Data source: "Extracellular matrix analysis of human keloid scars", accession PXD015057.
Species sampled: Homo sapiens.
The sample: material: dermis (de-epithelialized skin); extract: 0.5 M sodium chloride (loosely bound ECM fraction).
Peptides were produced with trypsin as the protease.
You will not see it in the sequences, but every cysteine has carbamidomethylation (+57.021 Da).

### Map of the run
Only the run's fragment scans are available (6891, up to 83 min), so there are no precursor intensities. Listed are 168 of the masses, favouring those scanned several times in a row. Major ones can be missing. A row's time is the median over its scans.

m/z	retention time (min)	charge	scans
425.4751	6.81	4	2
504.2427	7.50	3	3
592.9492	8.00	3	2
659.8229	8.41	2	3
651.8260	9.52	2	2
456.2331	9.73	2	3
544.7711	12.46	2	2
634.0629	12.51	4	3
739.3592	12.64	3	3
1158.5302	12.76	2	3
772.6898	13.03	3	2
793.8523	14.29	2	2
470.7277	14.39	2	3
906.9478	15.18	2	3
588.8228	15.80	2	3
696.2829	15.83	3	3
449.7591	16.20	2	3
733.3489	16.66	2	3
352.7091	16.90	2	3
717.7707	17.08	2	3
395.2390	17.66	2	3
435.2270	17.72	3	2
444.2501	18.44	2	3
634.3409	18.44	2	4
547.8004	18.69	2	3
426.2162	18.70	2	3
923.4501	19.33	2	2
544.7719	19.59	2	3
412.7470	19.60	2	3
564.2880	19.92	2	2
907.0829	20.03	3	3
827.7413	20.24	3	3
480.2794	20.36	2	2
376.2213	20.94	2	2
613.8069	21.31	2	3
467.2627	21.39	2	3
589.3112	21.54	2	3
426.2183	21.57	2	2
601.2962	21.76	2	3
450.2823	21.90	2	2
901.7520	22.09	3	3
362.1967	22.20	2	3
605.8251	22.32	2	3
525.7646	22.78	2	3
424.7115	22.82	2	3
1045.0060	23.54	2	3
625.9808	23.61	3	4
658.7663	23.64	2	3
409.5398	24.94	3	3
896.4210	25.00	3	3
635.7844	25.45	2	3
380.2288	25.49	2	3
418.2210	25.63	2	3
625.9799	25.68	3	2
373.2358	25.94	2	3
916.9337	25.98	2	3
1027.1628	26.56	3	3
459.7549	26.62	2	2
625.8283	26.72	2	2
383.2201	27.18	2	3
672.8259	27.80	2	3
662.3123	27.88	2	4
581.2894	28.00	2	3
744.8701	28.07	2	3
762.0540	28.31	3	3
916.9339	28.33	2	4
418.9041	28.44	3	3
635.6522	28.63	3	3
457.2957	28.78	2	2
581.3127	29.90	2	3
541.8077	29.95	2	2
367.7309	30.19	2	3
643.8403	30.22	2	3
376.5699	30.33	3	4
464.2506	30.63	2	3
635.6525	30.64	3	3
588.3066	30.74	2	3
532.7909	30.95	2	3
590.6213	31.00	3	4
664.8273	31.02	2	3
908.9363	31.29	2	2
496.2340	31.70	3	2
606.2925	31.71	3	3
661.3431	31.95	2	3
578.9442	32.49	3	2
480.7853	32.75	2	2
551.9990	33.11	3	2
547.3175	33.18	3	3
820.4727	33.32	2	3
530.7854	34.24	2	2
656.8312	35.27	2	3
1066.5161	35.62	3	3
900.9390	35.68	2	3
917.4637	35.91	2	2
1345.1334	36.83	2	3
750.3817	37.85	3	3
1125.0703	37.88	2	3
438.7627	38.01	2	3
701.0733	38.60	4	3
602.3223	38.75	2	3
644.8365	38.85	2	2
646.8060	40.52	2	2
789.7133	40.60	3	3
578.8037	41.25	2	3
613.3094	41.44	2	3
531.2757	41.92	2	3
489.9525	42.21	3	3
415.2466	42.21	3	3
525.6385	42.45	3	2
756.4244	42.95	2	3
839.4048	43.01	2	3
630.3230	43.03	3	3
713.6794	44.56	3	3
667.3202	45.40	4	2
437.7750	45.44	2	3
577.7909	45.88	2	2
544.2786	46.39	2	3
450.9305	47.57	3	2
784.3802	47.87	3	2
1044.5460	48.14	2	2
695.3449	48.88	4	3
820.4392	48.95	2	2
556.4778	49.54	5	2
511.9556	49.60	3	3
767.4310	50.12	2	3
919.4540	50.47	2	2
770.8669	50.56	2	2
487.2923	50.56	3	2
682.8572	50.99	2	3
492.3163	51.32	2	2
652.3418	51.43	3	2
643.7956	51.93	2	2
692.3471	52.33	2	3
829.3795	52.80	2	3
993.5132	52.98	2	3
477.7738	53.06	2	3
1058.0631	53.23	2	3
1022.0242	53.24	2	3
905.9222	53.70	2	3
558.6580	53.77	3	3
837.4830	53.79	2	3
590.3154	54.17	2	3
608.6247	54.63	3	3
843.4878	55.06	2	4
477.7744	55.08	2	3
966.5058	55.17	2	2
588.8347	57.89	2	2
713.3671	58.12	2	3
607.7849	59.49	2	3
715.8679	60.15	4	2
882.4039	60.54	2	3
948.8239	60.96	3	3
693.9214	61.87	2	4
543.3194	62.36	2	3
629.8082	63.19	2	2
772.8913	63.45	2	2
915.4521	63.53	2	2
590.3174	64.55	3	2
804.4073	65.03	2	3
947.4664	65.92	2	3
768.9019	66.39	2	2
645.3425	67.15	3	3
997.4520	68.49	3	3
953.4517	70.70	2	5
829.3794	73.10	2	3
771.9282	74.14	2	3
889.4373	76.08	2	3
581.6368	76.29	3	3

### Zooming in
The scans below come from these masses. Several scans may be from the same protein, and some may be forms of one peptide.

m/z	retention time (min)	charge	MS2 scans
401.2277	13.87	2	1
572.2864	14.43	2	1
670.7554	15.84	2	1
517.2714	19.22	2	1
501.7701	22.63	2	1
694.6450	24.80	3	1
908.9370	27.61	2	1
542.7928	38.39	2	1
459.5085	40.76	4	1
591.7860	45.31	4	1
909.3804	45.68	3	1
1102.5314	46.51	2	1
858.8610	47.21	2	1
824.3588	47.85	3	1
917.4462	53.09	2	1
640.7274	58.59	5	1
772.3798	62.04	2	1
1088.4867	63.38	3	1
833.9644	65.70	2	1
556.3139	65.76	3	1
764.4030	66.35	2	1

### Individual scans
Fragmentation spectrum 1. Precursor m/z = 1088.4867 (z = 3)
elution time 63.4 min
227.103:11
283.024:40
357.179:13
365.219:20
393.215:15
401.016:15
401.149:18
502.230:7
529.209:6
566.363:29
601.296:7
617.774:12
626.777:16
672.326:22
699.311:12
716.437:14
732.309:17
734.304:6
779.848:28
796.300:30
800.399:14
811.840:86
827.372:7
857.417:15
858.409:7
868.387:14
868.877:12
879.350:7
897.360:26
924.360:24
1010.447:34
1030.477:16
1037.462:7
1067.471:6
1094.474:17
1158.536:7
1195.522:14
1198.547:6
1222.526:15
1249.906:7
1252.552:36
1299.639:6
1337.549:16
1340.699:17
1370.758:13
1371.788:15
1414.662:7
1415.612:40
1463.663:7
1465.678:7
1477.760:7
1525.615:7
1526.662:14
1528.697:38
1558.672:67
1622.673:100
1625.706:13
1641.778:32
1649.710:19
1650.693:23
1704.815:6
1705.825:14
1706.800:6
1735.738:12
Best candidate: NHTYN(+0.98)TYIGQGYIIPGMDQGLQGACM(+15.99)GER as its M+2 isotope
Confidence in the match: 40%
Alternatives: N(+0.98)HTYNTYIGQGYIIPGMDQGLQGACM(+15.99)GER as its M+2 isotope (35%); NHTYNTYIGQ(+0.98)GYIIPGMDQGLQGACM(+15.99)GER as its M+2 isotope (10%)
Protein: Peptidyl-prolyl cis-trans isomerase FKBP10 (FKBP10, Q96AY3)
Ion assignments, taking the likeliest candidate: internal PGMD = 401.149; internal PGMDQ = 529.209; b6 = 732.309; y7 = 796.300; y15++ = 811.840; y16++ = 868.387; y8 = 924.360; y10-CH4SO = 1030.477; y9 = 1037.462; y10 = 1094.474; y11-CH4SO = 1158.536; y11 = 1222.526; y12 = 1337.549; y14 = 1525.615; b13 = 1526.662; y15-CH4SO = 1558.672; y15 = 1622.673; y16 = 1735.738

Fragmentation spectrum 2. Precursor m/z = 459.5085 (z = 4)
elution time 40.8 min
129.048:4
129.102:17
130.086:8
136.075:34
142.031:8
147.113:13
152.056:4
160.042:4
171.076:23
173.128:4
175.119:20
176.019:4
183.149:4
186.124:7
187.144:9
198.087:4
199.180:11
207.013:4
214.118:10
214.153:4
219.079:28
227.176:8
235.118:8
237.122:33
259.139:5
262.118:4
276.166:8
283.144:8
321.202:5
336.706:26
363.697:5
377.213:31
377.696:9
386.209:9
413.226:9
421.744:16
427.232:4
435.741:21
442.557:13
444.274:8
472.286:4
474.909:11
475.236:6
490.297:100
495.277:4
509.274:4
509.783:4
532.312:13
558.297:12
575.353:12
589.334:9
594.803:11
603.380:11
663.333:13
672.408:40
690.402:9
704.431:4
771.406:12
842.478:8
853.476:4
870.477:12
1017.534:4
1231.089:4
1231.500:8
Best candidate: RKGTDVNVFNTILTTR
Confidence in the match: 99%
Protein: Annexin A1 (ANXA1, P04083)
Ion assignments: y1 = 175.119; y2-NH3 = 259.139; y2 = 276.166; y3 = 377.213; b7-NH3++ = 377.696; b7++ = 386.209; b8-NH3++ = 427.232; b8++ = 435.741; y4-H2O = 472.286; y4 = 490.297; b9++ = 509.274; b5 = 558.297; y5 = 603.380; y6 = 704.431; b7 = 771.406; a8 = 842.478; b8 = 870.477; b9 = 1017.534

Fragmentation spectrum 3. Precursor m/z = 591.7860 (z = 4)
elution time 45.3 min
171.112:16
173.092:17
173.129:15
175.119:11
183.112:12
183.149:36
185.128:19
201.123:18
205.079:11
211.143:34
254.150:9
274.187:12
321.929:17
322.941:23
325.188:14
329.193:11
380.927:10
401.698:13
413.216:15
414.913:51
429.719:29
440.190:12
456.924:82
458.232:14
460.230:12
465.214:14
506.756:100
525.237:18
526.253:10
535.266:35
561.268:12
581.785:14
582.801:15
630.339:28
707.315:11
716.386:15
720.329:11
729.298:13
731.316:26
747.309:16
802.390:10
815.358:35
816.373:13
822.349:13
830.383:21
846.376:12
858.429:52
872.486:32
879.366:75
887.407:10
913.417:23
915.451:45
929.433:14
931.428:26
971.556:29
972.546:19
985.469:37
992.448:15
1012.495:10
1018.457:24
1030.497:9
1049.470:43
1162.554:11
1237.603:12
Best candidate: ALCDRDVTVTAIGIGDM(+15.99)FHEK
Confidence in the match: 99%
Protein: Collagen alpha-2(VI) chain (COL6A2, P12110)
Ion assignments: b2 = 185.128; y3 = 413.216; y7++ = 440.190; y9++ = 525.237; y10++ = 581.785; y5 = 707.315; b6 = 731.316; a7 = 802.390; y6 = 822.349; b7 = 830.383; y7 = 879.366; b8-H2O = 913.417; b8 = 931.428; y9-CH4SO = 985.469; y8 = 992.448; b9-H2O = 1012.495; b9 = 1030.497; y9 = 1049.470; y10 = 1162.554

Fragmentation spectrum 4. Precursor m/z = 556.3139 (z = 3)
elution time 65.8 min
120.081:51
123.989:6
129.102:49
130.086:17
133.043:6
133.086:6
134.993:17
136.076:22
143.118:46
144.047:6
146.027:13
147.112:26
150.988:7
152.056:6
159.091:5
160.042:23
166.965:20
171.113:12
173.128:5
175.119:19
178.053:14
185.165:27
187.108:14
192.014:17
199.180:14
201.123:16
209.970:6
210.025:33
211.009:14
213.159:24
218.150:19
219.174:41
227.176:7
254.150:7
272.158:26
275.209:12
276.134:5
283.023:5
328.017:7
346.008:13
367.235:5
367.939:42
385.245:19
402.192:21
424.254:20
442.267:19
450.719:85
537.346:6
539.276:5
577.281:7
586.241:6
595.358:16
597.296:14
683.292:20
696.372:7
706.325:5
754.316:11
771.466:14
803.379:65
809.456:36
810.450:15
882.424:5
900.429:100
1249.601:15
Best candidate: GIISALLVPPETEEAK
Confidence in the match: 99%
Protein: Apolipoprotein B-100 (APOB, P04114)
Ion assignments: y1-H2O = 129.102; y1-NH3 = 130.086; a2 = 143.118; y1 = 147.112; b2 = 171.113; y2-NH3 = 201.123; y2 = 218.150; internal ISA-H2O = 254.150; internal ISA = 272.158; internal IISA = 385.245; y7++ = 402.192; b5-H2O = 424.254; b5 = 442.267; y8++ = 450.719; b6-H2O = 537.346; y5 = 577.281; internal PPETEE = 683.292; y6 = 706.325; y7 = 803.379; y8-H2O = 882.424; y8 = 900.429

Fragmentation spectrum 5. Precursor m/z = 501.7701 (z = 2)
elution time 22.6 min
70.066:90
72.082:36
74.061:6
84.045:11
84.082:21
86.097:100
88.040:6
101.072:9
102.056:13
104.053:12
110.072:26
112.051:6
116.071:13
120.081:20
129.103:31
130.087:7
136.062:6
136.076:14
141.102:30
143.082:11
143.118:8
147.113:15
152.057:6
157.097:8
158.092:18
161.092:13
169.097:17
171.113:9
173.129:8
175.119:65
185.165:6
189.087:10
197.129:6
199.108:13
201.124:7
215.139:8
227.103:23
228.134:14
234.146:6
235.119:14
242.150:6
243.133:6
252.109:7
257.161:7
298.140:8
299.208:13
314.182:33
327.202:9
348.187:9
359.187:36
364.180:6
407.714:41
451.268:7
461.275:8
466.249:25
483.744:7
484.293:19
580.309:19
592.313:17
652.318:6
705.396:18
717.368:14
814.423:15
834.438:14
Best candidate: APEIMLNSK
Confidence in the match: 99%
Protein: Mitogen-activated protein kinase 1 (MAPK1, P28482) (or a close relative)
Ion assignments: Imm-P = 70.066; Imm-E-H2O = 84.045; Imm-K-NH3 = 84.082; Imm-L/I = 86.097; Imm-E = 102.056; Imm-M = 104.053; y1-H2O = 129.103; y1-NH3 = 130.087; a2 = 141.102; y1 = 147.113; b2 = 169.097; y2 = 234.146; b3 = 298.140; y3 = 348.187; y4 = 461.275; y8++ = 466.249; y5 = 592.313; y6 = 705.396; y7 = 834.438

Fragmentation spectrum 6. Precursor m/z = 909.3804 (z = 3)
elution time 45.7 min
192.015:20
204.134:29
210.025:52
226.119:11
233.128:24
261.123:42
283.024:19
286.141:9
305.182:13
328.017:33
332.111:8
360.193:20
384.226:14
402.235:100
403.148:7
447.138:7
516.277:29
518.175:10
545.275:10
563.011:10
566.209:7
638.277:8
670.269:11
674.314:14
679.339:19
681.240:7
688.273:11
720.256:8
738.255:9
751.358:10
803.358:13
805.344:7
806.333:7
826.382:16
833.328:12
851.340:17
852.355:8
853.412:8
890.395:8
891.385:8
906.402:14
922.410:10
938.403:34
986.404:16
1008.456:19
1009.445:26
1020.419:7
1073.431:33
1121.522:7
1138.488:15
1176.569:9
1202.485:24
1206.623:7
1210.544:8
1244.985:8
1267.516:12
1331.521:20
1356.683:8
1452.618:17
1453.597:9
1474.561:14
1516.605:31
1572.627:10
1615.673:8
Best candidate: GIDSEDAYPYVGQEESCM(+15.99)YNPTGK
Confidence in the match: 99%
Protein: Cathepsin K (CTSK, P43235)
Ion assignments: y2 = 204.134; internal YP-CO = 233.128; internal YP = 261.123; b3 = 286.141; y3 = 305.182; internal DSE = 332.111; internal PYV = 360.193; y4-H2O = 384.226; y4 = 402.235; internal SEDA = 403.148; internal DSED = 447.138; y5 = 516.277; internal PYVGQ = 545.275; b7-H2O = 670.269; internal PYVGQE = 674.314; y6 = 679.339; b7 = 688.273; y7 = 826.382; b8-H2O = 833.328; b8 = 851.340; y16-CH4SO++ = 906.402; y8-CH4SO = 922.410; y16++ = 938.403; y8 = 986.404; y9-CH4SO = 1009.445; y9 = 1073.431; y10-CH4SO = 1138.488; y10 = 1202.485; b11 = 1210.544; y11 = 1331.521; y13 = 1516.605; y14 = 1615.673

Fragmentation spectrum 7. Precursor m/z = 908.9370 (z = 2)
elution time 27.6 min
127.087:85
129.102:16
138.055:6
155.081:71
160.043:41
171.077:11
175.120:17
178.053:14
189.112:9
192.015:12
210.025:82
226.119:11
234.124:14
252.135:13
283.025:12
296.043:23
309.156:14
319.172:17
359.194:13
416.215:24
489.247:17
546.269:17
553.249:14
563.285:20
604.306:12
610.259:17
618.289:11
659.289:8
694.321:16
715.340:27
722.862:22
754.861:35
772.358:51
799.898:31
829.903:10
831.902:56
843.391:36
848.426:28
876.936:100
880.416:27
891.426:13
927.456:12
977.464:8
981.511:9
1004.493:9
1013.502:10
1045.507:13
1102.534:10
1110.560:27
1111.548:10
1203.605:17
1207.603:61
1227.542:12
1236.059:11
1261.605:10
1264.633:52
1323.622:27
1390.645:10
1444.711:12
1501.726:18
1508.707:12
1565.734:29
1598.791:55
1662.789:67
Best candidate: no confident match

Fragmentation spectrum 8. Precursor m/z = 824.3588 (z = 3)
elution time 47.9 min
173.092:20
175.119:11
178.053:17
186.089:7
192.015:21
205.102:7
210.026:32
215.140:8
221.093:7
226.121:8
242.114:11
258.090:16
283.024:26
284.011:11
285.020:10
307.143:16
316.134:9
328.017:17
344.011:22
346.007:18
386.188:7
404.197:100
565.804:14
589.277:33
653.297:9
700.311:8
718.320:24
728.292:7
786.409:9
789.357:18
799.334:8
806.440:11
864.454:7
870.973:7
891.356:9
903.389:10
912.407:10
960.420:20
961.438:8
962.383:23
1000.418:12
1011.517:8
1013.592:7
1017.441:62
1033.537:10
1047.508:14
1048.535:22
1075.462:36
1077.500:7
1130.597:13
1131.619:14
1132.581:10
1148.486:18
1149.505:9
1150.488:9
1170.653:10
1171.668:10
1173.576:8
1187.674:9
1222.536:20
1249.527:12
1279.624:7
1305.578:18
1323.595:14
Best candidate: YGFCPHEALFTMGGNAEGQPCK
Confidence in the match: 99%
Protein: 72 kDa type IV collagenase (MMP2, P08253)
Ion assignments: internal NA = 186.089; b2 = 221.093; internal QP = 226.121; internal CP = 258.090; y2 = 307.143; y3-H2O = 386.188; y3 = 404.197; y5 = 589.277; b11-H2O++ = 653.297; y6-H2O = 700.311; y6 = 718.320; y7 = 789.357; b7 = 891.356; y9 = 960.420; b8 = 962.383; y10-NH3 = 1000.418; y10 = 1017.441; b9 = 1075.462; y11 = 1148.486; b10 = 1222.536; y12 = 1249.527; b11-H2O = 1305.578; b11 = 1323.595

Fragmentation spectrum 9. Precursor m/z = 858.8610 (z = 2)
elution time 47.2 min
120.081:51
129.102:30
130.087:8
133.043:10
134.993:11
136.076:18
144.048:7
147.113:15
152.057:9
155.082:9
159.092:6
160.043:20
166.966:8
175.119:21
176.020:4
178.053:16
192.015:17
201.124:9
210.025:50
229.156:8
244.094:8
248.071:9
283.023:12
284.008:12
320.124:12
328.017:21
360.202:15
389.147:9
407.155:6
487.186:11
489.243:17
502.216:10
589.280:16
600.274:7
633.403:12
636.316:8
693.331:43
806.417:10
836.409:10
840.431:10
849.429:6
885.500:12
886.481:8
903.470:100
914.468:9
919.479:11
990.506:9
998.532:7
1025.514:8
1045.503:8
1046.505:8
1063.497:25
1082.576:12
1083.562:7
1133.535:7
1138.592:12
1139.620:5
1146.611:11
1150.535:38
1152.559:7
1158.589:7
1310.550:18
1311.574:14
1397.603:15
Best candidate: DGFSCSCPLGFEGQR
Confidence in the match: 99%
Protein: Slit homolog 3 protein (SLIT3, O75094)
Ion assignments: Imm-F = 120.081; Imm-C(cam) = 133.043; y1 = 175.119; internal SC = 248.071; b3 = 320.124; y3 = 360.202; b4-H2O = 389.147; b4 = 407.155; y4 = 489.243; y5 = 636.316; y6 = 693.331; y7 = 806.417; y8 = 903.470; y9-H2O = 1045.503; y9-H2O isotope = 1046.505; y9 = 1063.497; y10 = 1150.535; y11 = 1310.550; y12 = 1397.603

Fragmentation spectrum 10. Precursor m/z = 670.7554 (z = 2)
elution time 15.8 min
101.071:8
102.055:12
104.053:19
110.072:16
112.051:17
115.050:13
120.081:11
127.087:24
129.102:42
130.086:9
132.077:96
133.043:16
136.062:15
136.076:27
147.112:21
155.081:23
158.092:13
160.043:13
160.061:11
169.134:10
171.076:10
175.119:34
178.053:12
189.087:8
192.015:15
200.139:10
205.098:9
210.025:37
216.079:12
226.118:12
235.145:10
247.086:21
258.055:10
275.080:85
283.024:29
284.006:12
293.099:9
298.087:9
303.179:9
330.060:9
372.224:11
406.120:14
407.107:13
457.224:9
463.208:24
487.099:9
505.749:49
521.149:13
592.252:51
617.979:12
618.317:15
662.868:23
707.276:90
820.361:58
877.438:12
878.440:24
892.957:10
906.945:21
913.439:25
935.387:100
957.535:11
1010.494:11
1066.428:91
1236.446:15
Best candidate: NCMDIDECQR
Confidence in the match: 99%
Protein: Fibrillin-1 (FBN1, P35555)
Ion assignments: Imm-Q = 101.071; Imm-E = 102.055; Imm-M = 104.053; Imm-C(cam) = 133.043; y1-NH3 = 158.092; y1 = 175.119; a2 = 247.086; b2-NH3 = 258.055; b2 = 275.080; y2 = 303.179; b3 = 406.120; internal CMD = 407.107; y3 = 463.208; b4 = 521.149; y4 = 592.252; y5 = 707.276; y6 = 820.361; y7 = 935.387; y8 = 1066.428

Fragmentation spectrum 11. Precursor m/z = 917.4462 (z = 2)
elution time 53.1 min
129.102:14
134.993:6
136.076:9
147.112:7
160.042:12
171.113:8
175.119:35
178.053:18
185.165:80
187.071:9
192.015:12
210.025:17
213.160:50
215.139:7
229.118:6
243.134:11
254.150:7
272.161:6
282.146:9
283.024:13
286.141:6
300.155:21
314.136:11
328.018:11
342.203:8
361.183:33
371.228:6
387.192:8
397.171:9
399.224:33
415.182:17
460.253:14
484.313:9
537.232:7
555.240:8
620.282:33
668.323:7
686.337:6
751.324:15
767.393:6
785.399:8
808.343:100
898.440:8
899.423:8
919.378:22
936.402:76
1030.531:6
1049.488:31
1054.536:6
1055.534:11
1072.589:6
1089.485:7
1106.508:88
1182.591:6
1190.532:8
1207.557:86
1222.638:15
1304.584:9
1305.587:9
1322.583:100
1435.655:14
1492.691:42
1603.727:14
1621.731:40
Best candidate: VIEGLDTGLQGMCVGER
Confidence in the match: 99%
Protein: Peptidyl-prolyl cis-trans isomerase FKBP10 (FKBP10, Q96AY3)
Ion assignments: internal GL = 171.113; y1 = 175.119; a2 = 185.165; internal EG = 187.071; b2 = 213.160; internal IE-CO = 215.139; internal LD = 229.118; internal IE = 243.134; internal TGL-H2O = 254.150; internal TGL = 272.161; internal IEG-H2O = 282.146; internal GLD = 286.141; internal IEG = 300.155; b3 = 342.203; y3 = 361.183; a4 = 371.228; b4 = 399.224; internal EGLD = 415.182; y4 = 460.253; y5 = 620.282; y6 = 751.324; b8-H2O = 767.393; b8 = 785.399; y7 = 808.343; y8-NH3 = 919.378; y8 = 936.402; y9 = 1049.488; y10-NH3 = 1089.485; y10 = 1106.508; y11-NH3 = 1190.532; y11 = 1207.557; y12-H2O = 1304.584; y12-H2O isotope = 1305.587; y12 = 1322.583; y14 = 1492.691; y15-H2O = 1603.727; y15 = 1621.731

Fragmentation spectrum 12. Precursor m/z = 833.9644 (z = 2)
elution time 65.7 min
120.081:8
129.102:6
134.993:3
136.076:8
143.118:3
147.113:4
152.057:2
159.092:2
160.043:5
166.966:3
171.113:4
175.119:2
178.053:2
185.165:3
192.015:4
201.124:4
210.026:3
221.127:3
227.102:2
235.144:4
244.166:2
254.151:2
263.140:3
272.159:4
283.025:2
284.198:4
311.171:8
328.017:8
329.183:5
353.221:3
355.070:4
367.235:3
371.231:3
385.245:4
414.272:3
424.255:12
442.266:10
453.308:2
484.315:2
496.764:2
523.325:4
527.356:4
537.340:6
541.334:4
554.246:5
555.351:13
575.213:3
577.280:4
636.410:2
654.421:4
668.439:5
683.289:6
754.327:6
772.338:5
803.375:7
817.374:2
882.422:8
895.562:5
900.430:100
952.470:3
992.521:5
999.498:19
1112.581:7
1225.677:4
Same neutral mass as scan 4, at another charge and at about the same time. Shared peaks include that scan's b2, b5, y1, y5, y7 and y8.
Best candidate: GIISALLVPPETEEAK
Confidence in the match: 99%
Protein: Apolipoprotein B-100 (APOB, P04114)
Ion assignments: y1-H2O = 129.102; a2 = 143.118; y1 = 147.113; b2 = 171.113; y2-NH3 = 201.124; internal PE = 227.102; internal ISA-H2O = 254.151; internal ISA = 272.159; b3 = 284.198; y3-H2O = 329.183; b4-H2O = 353.221; b4 = 371.231; internal IISA = 385.245; a5 = 414.272; b5-H2O = 424.255; b5 = 442.266; a6 = 527.356; b6-H2O = 537.340; internal PPETE = 554.246; b6 = 555.351; y5 = 577.280; b7 = 668.439; internal PPETEE = 683.289; y7 = 803.375; y8-H2O = 882.422; y8 = 900.430; y9 = 999.498; y10 = 1112.581; y11 = 1225.677

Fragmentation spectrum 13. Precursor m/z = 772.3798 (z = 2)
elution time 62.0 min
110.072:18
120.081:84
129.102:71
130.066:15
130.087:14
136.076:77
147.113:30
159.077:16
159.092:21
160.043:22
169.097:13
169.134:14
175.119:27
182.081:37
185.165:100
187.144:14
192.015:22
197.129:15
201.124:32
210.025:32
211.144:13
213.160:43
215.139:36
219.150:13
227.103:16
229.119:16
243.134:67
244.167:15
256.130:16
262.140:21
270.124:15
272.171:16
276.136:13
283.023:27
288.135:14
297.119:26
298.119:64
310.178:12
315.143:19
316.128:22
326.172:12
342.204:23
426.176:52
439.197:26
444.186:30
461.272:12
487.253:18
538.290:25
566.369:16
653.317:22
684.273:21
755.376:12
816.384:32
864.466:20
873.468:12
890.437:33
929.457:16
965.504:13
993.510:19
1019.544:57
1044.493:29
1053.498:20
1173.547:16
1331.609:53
Best candidate: VLGTEDLYDYIDK
Confidence in the match: 99%
Protein: Casein kinase II subunit alpha (CSNK2A1, P68400)
Ion assignments: y1-H2O = 129.102; y1-NH3 = 130.087; Imm-Y = 136.076; y1 = 147.113; a2 = 185.165; b2 = 213.160; y2 = 262.140; y4 = 538.290; y5 = 653.317; y6 = 816.384; y7 = 929.457; y8 = 1044.493; y9 = 1173.547; y11 = 1331.609

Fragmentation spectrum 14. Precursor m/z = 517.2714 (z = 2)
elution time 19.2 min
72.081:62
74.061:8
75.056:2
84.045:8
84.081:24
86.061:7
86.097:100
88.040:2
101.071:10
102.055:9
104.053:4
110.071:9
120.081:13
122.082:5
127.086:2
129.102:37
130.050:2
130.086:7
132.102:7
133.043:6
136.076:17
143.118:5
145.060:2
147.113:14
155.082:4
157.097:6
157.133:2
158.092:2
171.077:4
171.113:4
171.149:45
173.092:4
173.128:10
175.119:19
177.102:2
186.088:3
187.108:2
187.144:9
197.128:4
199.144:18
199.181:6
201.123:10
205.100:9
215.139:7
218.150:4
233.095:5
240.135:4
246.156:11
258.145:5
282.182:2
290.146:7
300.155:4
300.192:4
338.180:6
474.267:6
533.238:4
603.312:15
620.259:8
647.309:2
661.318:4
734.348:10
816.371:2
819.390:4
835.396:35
Best candidate: VVTMEVEAR
Confidence in the match: 99%
Protein: Copine-1 (CPNE1, Q99829)
Ion assignments: Imm-V = 72.081; Imm-T = 74.061; Imm-E-H2O = 84.045; Imm-E = 102.055; Imm-M = 104.053; y1-NH3 = 158.092; a2 = 171.149; y1 = 175.119; b2 = 199.144; y2 = 246.156; b3-H2O = 282.182; internal VEA = 300.155; b3 = 300.192; y4 = 474.267; y5 = 603.312; y6 = 734.348; y7 = 835.396

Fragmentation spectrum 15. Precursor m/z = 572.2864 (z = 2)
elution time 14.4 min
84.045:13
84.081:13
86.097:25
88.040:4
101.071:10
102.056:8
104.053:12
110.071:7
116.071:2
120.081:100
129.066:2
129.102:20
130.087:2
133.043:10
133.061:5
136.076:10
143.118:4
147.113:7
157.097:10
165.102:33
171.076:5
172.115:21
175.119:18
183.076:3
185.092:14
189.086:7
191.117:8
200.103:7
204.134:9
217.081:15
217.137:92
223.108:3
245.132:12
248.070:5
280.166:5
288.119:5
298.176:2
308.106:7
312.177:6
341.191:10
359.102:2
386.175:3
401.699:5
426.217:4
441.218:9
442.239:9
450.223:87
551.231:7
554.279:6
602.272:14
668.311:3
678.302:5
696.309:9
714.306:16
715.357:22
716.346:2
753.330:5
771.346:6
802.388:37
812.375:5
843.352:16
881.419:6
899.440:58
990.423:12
Best candidate: MIPSLCTHGK
Confidence in the match: 99%
Protein: Fibrillin-1 (FBN1, P35555)
Ion assignments: Imm-K-NH3 = 84.081; Imm-L/I = 86.097; Imm-M = 104.053; Imm-H = 110.071; y1-H2O = 129.102; y1-NH3 = 130.087; Imm-C(cam) = 133.043; y1 = 147.113; internal PS-CO = 157.097; internal PS = 185.092; y2 = 204.134; a2 = 217.137; b2 = 245.132; internal IPS-H2O = 280.166; internal IPS = 298.176; y3 = 341.191; y7++ = 401.699; y8-H2O++ = 441.218; y4 = 442.239; y8++ = 450.223; y5 = 602.272; internal PSLCTH = 696.309; y6 = 715.357; y7 = 802.388; y8 = 899.440

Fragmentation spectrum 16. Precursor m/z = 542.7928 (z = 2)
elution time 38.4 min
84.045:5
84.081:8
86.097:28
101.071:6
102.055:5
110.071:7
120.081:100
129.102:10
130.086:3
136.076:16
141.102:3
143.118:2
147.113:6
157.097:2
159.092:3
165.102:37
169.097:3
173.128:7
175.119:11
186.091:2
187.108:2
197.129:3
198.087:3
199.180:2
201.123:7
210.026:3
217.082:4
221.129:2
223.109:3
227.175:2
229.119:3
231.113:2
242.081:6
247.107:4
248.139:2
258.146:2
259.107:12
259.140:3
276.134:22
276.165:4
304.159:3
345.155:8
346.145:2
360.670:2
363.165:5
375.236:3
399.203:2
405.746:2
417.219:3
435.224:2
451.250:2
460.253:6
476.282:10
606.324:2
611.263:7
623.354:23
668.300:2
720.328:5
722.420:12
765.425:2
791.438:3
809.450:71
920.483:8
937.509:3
Best candidate: FQSVFTVTR
Confidence in the match: 99%
Protein: Complement C1q subcomponent subunit C (C1QC, P02747)
Ion assignments: Imm-Q-NH3 = 84.045; Imm-Q = 101.071; Imm-F = 120.081; internal SV-H2O = 169.097; internal TV-CO = 173.128; y1 = 175.119; internal SV = 187.108; internal TV = 201.123; a2 = 248.139; b2-NH3 = 259.107; y2-NH3 = 259.140; b2 = 276.134; y2 = 276.165; b3-H2O = 345.155; b3 = 363.165; y3 = 375.236; internal SVFT = 435.224; y8-H2O++ = 460.253; y4 = 476.282; y5-NH3 = 606.324; y5 = 623.354; y6 = 722.420; y7-H2O = 791.438; y7 = 809.450; y8-NH3 = 920.483; y8 = 937.509

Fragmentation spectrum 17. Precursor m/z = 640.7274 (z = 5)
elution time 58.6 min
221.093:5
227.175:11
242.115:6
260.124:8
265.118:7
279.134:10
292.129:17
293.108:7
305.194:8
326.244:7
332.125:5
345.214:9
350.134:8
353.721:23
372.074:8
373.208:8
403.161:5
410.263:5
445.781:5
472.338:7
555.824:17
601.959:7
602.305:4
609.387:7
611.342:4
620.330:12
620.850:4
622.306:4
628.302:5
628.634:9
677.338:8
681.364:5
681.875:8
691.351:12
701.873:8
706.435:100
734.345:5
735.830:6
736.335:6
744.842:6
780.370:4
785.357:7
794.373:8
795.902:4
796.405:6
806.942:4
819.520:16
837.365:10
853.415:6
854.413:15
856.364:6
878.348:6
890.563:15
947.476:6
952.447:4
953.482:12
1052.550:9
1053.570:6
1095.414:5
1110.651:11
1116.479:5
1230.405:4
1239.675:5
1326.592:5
Best candidate: TTGIVM(+15.99)DSGDGVTHTVPIYEGYALPHAILR
Confidence in the match: 90%
Protein: Actin, cytoplasmic 2 (ACTG1, P63261) (or a close relative)
Ion assignments: internal GY = 221.093; internal IL = 227.175; b3-H2O = 242.115; b3 = 260.124; internal GYA = 292.129; y5++ = 305.194; internal YEG-H2O = 332.125; y6-NH3++ = 345.214; internal YEG = 350.134; y6++ = 353.721; b4 = 373.208; y7++ = 410.263; y8++ = 445.781; y10++ = 555.824; y5 = 609.387; y11-H2O++ = 611.342; y12++ = 701.873; y6 = 706.435; b7 = 734.345; b15-H2O++ = 735.830; b15-H2O++ isotope = 736.335; b15++ = 744.842; b16-H2O++ = 785.357; b16++ = 794.373; y14++ = 806.942; y7 = 819.520; y8 = 890.563; y10 = 1110.651; y11 = 1239.675

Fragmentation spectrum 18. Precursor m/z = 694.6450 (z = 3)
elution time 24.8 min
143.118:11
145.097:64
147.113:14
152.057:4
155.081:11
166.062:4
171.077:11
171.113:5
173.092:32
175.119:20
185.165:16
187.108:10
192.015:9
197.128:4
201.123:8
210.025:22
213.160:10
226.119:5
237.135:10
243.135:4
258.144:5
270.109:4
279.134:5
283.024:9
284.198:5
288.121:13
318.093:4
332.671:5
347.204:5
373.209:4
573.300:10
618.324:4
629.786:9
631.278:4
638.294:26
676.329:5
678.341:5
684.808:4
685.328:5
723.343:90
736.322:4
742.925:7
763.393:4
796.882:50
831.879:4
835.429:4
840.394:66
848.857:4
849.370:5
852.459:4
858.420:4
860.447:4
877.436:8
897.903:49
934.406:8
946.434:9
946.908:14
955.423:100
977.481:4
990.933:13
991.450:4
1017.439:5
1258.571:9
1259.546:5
Best candidate: TADDSFGICQEERPETAR
Confidence in the match: 99%
Protein: A disintegrin and metalloproteinase with thrombospondin motifs 2 (ADAMTS2, O95450)
Ion assignments: internal GI-CO = 143.118; a2 = 145.097; b2-H2O = 155.081; internal GI = 171.113; b2 = 173.092; y1 = 175.119; b3-H2O = 270.109; b3 = 288.121; internal DDS = 318.093; y3 = 347.204; y5 = 573.300; y10-NH3++ = 629.786; y10++ = 638.294; y12++ = 723.343; y13++ = 796.882; y14-NH3++ = 831.879; y14++ = 840.394; y15++ = 897.903; y16-NH3++ = 946.908; y16++ = 955.423; y17++ = 990.933

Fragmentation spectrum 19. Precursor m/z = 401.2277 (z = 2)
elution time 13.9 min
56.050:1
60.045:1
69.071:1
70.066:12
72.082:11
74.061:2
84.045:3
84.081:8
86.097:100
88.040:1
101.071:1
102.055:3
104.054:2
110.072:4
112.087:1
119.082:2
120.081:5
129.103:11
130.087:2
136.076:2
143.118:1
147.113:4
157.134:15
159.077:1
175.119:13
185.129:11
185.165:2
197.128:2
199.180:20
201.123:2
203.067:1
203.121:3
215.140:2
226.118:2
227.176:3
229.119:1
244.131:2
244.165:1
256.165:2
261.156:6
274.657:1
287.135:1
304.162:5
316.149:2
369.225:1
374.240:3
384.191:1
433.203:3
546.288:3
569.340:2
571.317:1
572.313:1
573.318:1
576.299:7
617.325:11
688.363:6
Best candidate: LAALEER
Confidence in the match: 99%
Protein: Olfactomedin-like protein 3 (OLFML3, Q9NRN5)
Ion assignments: Imm-E-H2O = 84.045; Imm-L/I = 86.097; Imm-E = 102.055; Imm-R-NH3 = 112.087; a2 = 157.134; y1 = 175.119; b2 = 185.129; b3 = 256.165; y2-NH3 = 287.135; y2 = 304.162; y3 = 433.203; y4 = 546.288; y5 = 617.325; y6 = 688.363

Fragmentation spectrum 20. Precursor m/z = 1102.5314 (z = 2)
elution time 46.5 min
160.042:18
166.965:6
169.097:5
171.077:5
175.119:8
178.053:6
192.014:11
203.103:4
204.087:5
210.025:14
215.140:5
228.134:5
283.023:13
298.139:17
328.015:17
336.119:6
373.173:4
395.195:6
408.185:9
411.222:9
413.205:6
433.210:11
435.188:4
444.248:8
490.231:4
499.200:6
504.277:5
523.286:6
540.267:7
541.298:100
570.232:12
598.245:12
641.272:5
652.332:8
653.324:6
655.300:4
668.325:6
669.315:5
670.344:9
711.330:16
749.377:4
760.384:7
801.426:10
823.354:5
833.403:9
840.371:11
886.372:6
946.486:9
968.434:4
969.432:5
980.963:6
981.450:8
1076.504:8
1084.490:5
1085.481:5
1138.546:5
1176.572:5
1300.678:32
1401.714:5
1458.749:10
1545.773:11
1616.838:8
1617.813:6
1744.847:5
Best candidate: ELGCGAASGTPSGILYEPPAEK
Confidence in the match: 99%
Protein: CD5 antigen-like (CD5L, O43866)
Ion assignments: internal PA = 169.097; a2 = 215.140; internal PAE = 298.139; internal EPPA = 395.195; y4 = 444.248; b5-H2O = 499.200; y5-H2O = 523.286; y5 = 541.298; b6-H2O = 570.232; b7-H2O = 641.272; y6-H2O = 652.332; y6-NH3 = 653.324; y6 = 670.344; y7 = 833.403; b10-H2O = 886.372; y8 = 946.486; y20++ = 981.450; y12 = 1300.678; y13 = 1401.714; y14 = 1458.749; y15 = 1545.773; y16 = 1616.838; y18 = 1744.847

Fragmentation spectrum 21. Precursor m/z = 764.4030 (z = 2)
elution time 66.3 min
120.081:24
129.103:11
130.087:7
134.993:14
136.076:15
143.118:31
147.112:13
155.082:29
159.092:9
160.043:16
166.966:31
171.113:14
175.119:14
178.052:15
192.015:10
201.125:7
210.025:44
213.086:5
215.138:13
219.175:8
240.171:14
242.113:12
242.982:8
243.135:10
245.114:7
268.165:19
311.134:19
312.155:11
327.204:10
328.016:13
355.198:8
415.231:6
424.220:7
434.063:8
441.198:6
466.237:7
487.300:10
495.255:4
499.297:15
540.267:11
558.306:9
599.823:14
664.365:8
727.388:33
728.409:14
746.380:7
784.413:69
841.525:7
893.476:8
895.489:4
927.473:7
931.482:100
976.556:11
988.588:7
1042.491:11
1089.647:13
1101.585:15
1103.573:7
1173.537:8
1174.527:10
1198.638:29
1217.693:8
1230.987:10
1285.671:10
Best candidate: ELSPGIFGPMPNLR
Confidence in the match: 99%
Protein: Leucine-rich repeat-containing protein 15 (LRRC15, Q8TF66)
Ion assignments: Imm-F = 120.081; y1 = 175.119; a2 = 215.138; internal SPG = 242.113; b2 = 243.135; internal PGI = 268.165; b3-H2O = 312.155; internal LSPG = 355.198; internal PGIF = 415.231; y4 = 499.297; y11++ = 599.823; y6 = 727.388; y7 = 784.413; y8 = 931.482; y10 = 1101.585; y11 = 1198.638; y12 = 1285.671

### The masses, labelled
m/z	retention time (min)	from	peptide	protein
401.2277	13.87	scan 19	LAALEER	OLFML3
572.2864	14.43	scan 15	MIPSLCTHGK	FBN1
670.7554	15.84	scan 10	NCMDIDECQR	FBN1
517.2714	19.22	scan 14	VVTMEVEAR	CPNE1
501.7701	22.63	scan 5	APEIMLNSK	MAPK1 (or a close relative)
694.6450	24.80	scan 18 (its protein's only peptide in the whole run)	TADDSFGICQEERPETAR	ADAMTS2 (rests on one peptide)
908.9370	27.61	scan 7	unassigned	-
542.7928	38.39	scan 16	FQSVFTVTR	C1QC
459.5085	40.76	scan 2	RKGTDVNVFNTILTTR	ANXA1
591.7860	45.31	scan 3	ALCDRDVTVTAIGIGDM(+15.99)FHEK	COL6A2
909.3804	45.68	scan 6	GIDSEDAYPYVGQEESCM(+15.99)YNPTGK	CTSK
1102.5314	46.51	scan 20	ELGCGAASGTPSGILYEPPAEK	CD5L
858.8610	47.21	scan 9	DGFSCSCPLGFEGQR	SLIT3
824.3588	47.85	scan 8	YGFCPHEALFTMGGNAEGQPCK	MMP2
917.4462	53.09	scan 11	VIEGLDTGLQGMCVGER	FKBP10
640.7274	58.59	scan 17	TTGIVM(+15.99)DSGDGVTHTVPIYEGYALPHAILR	ACTG1 (or a close relative)
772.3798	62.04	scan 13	VLGTEDLYDYIDK	CSNK2A1
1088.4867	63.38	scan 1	NHTYN(+0.98)TYIGQGYIIPGMDQGLQGACM(+15.99)GER as its M+2 isotope (uncertain)	FKBP10
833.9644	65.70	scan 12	GIISALLVPPETEEAK	APOB
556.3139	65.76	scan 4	GIISALLVPPETEEAK	APOB
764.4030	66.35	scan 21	ELSPGIFGPMPNLR	LRRC15

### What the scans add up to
- Scans 1 and 11: 2 peptides of Peptidyl-prolyl cis-trans isomerase FKBP10 (FKBP10, Q96AY3). These scans cover residues 310-338 and 435-451 of its 582 residues.
- Scans 10 and 15: 2 peptides of Fibrillin-1 (FBN1, P35555). These scans cover residues 1034-1043 and 1110-1119 of its 2871 residues.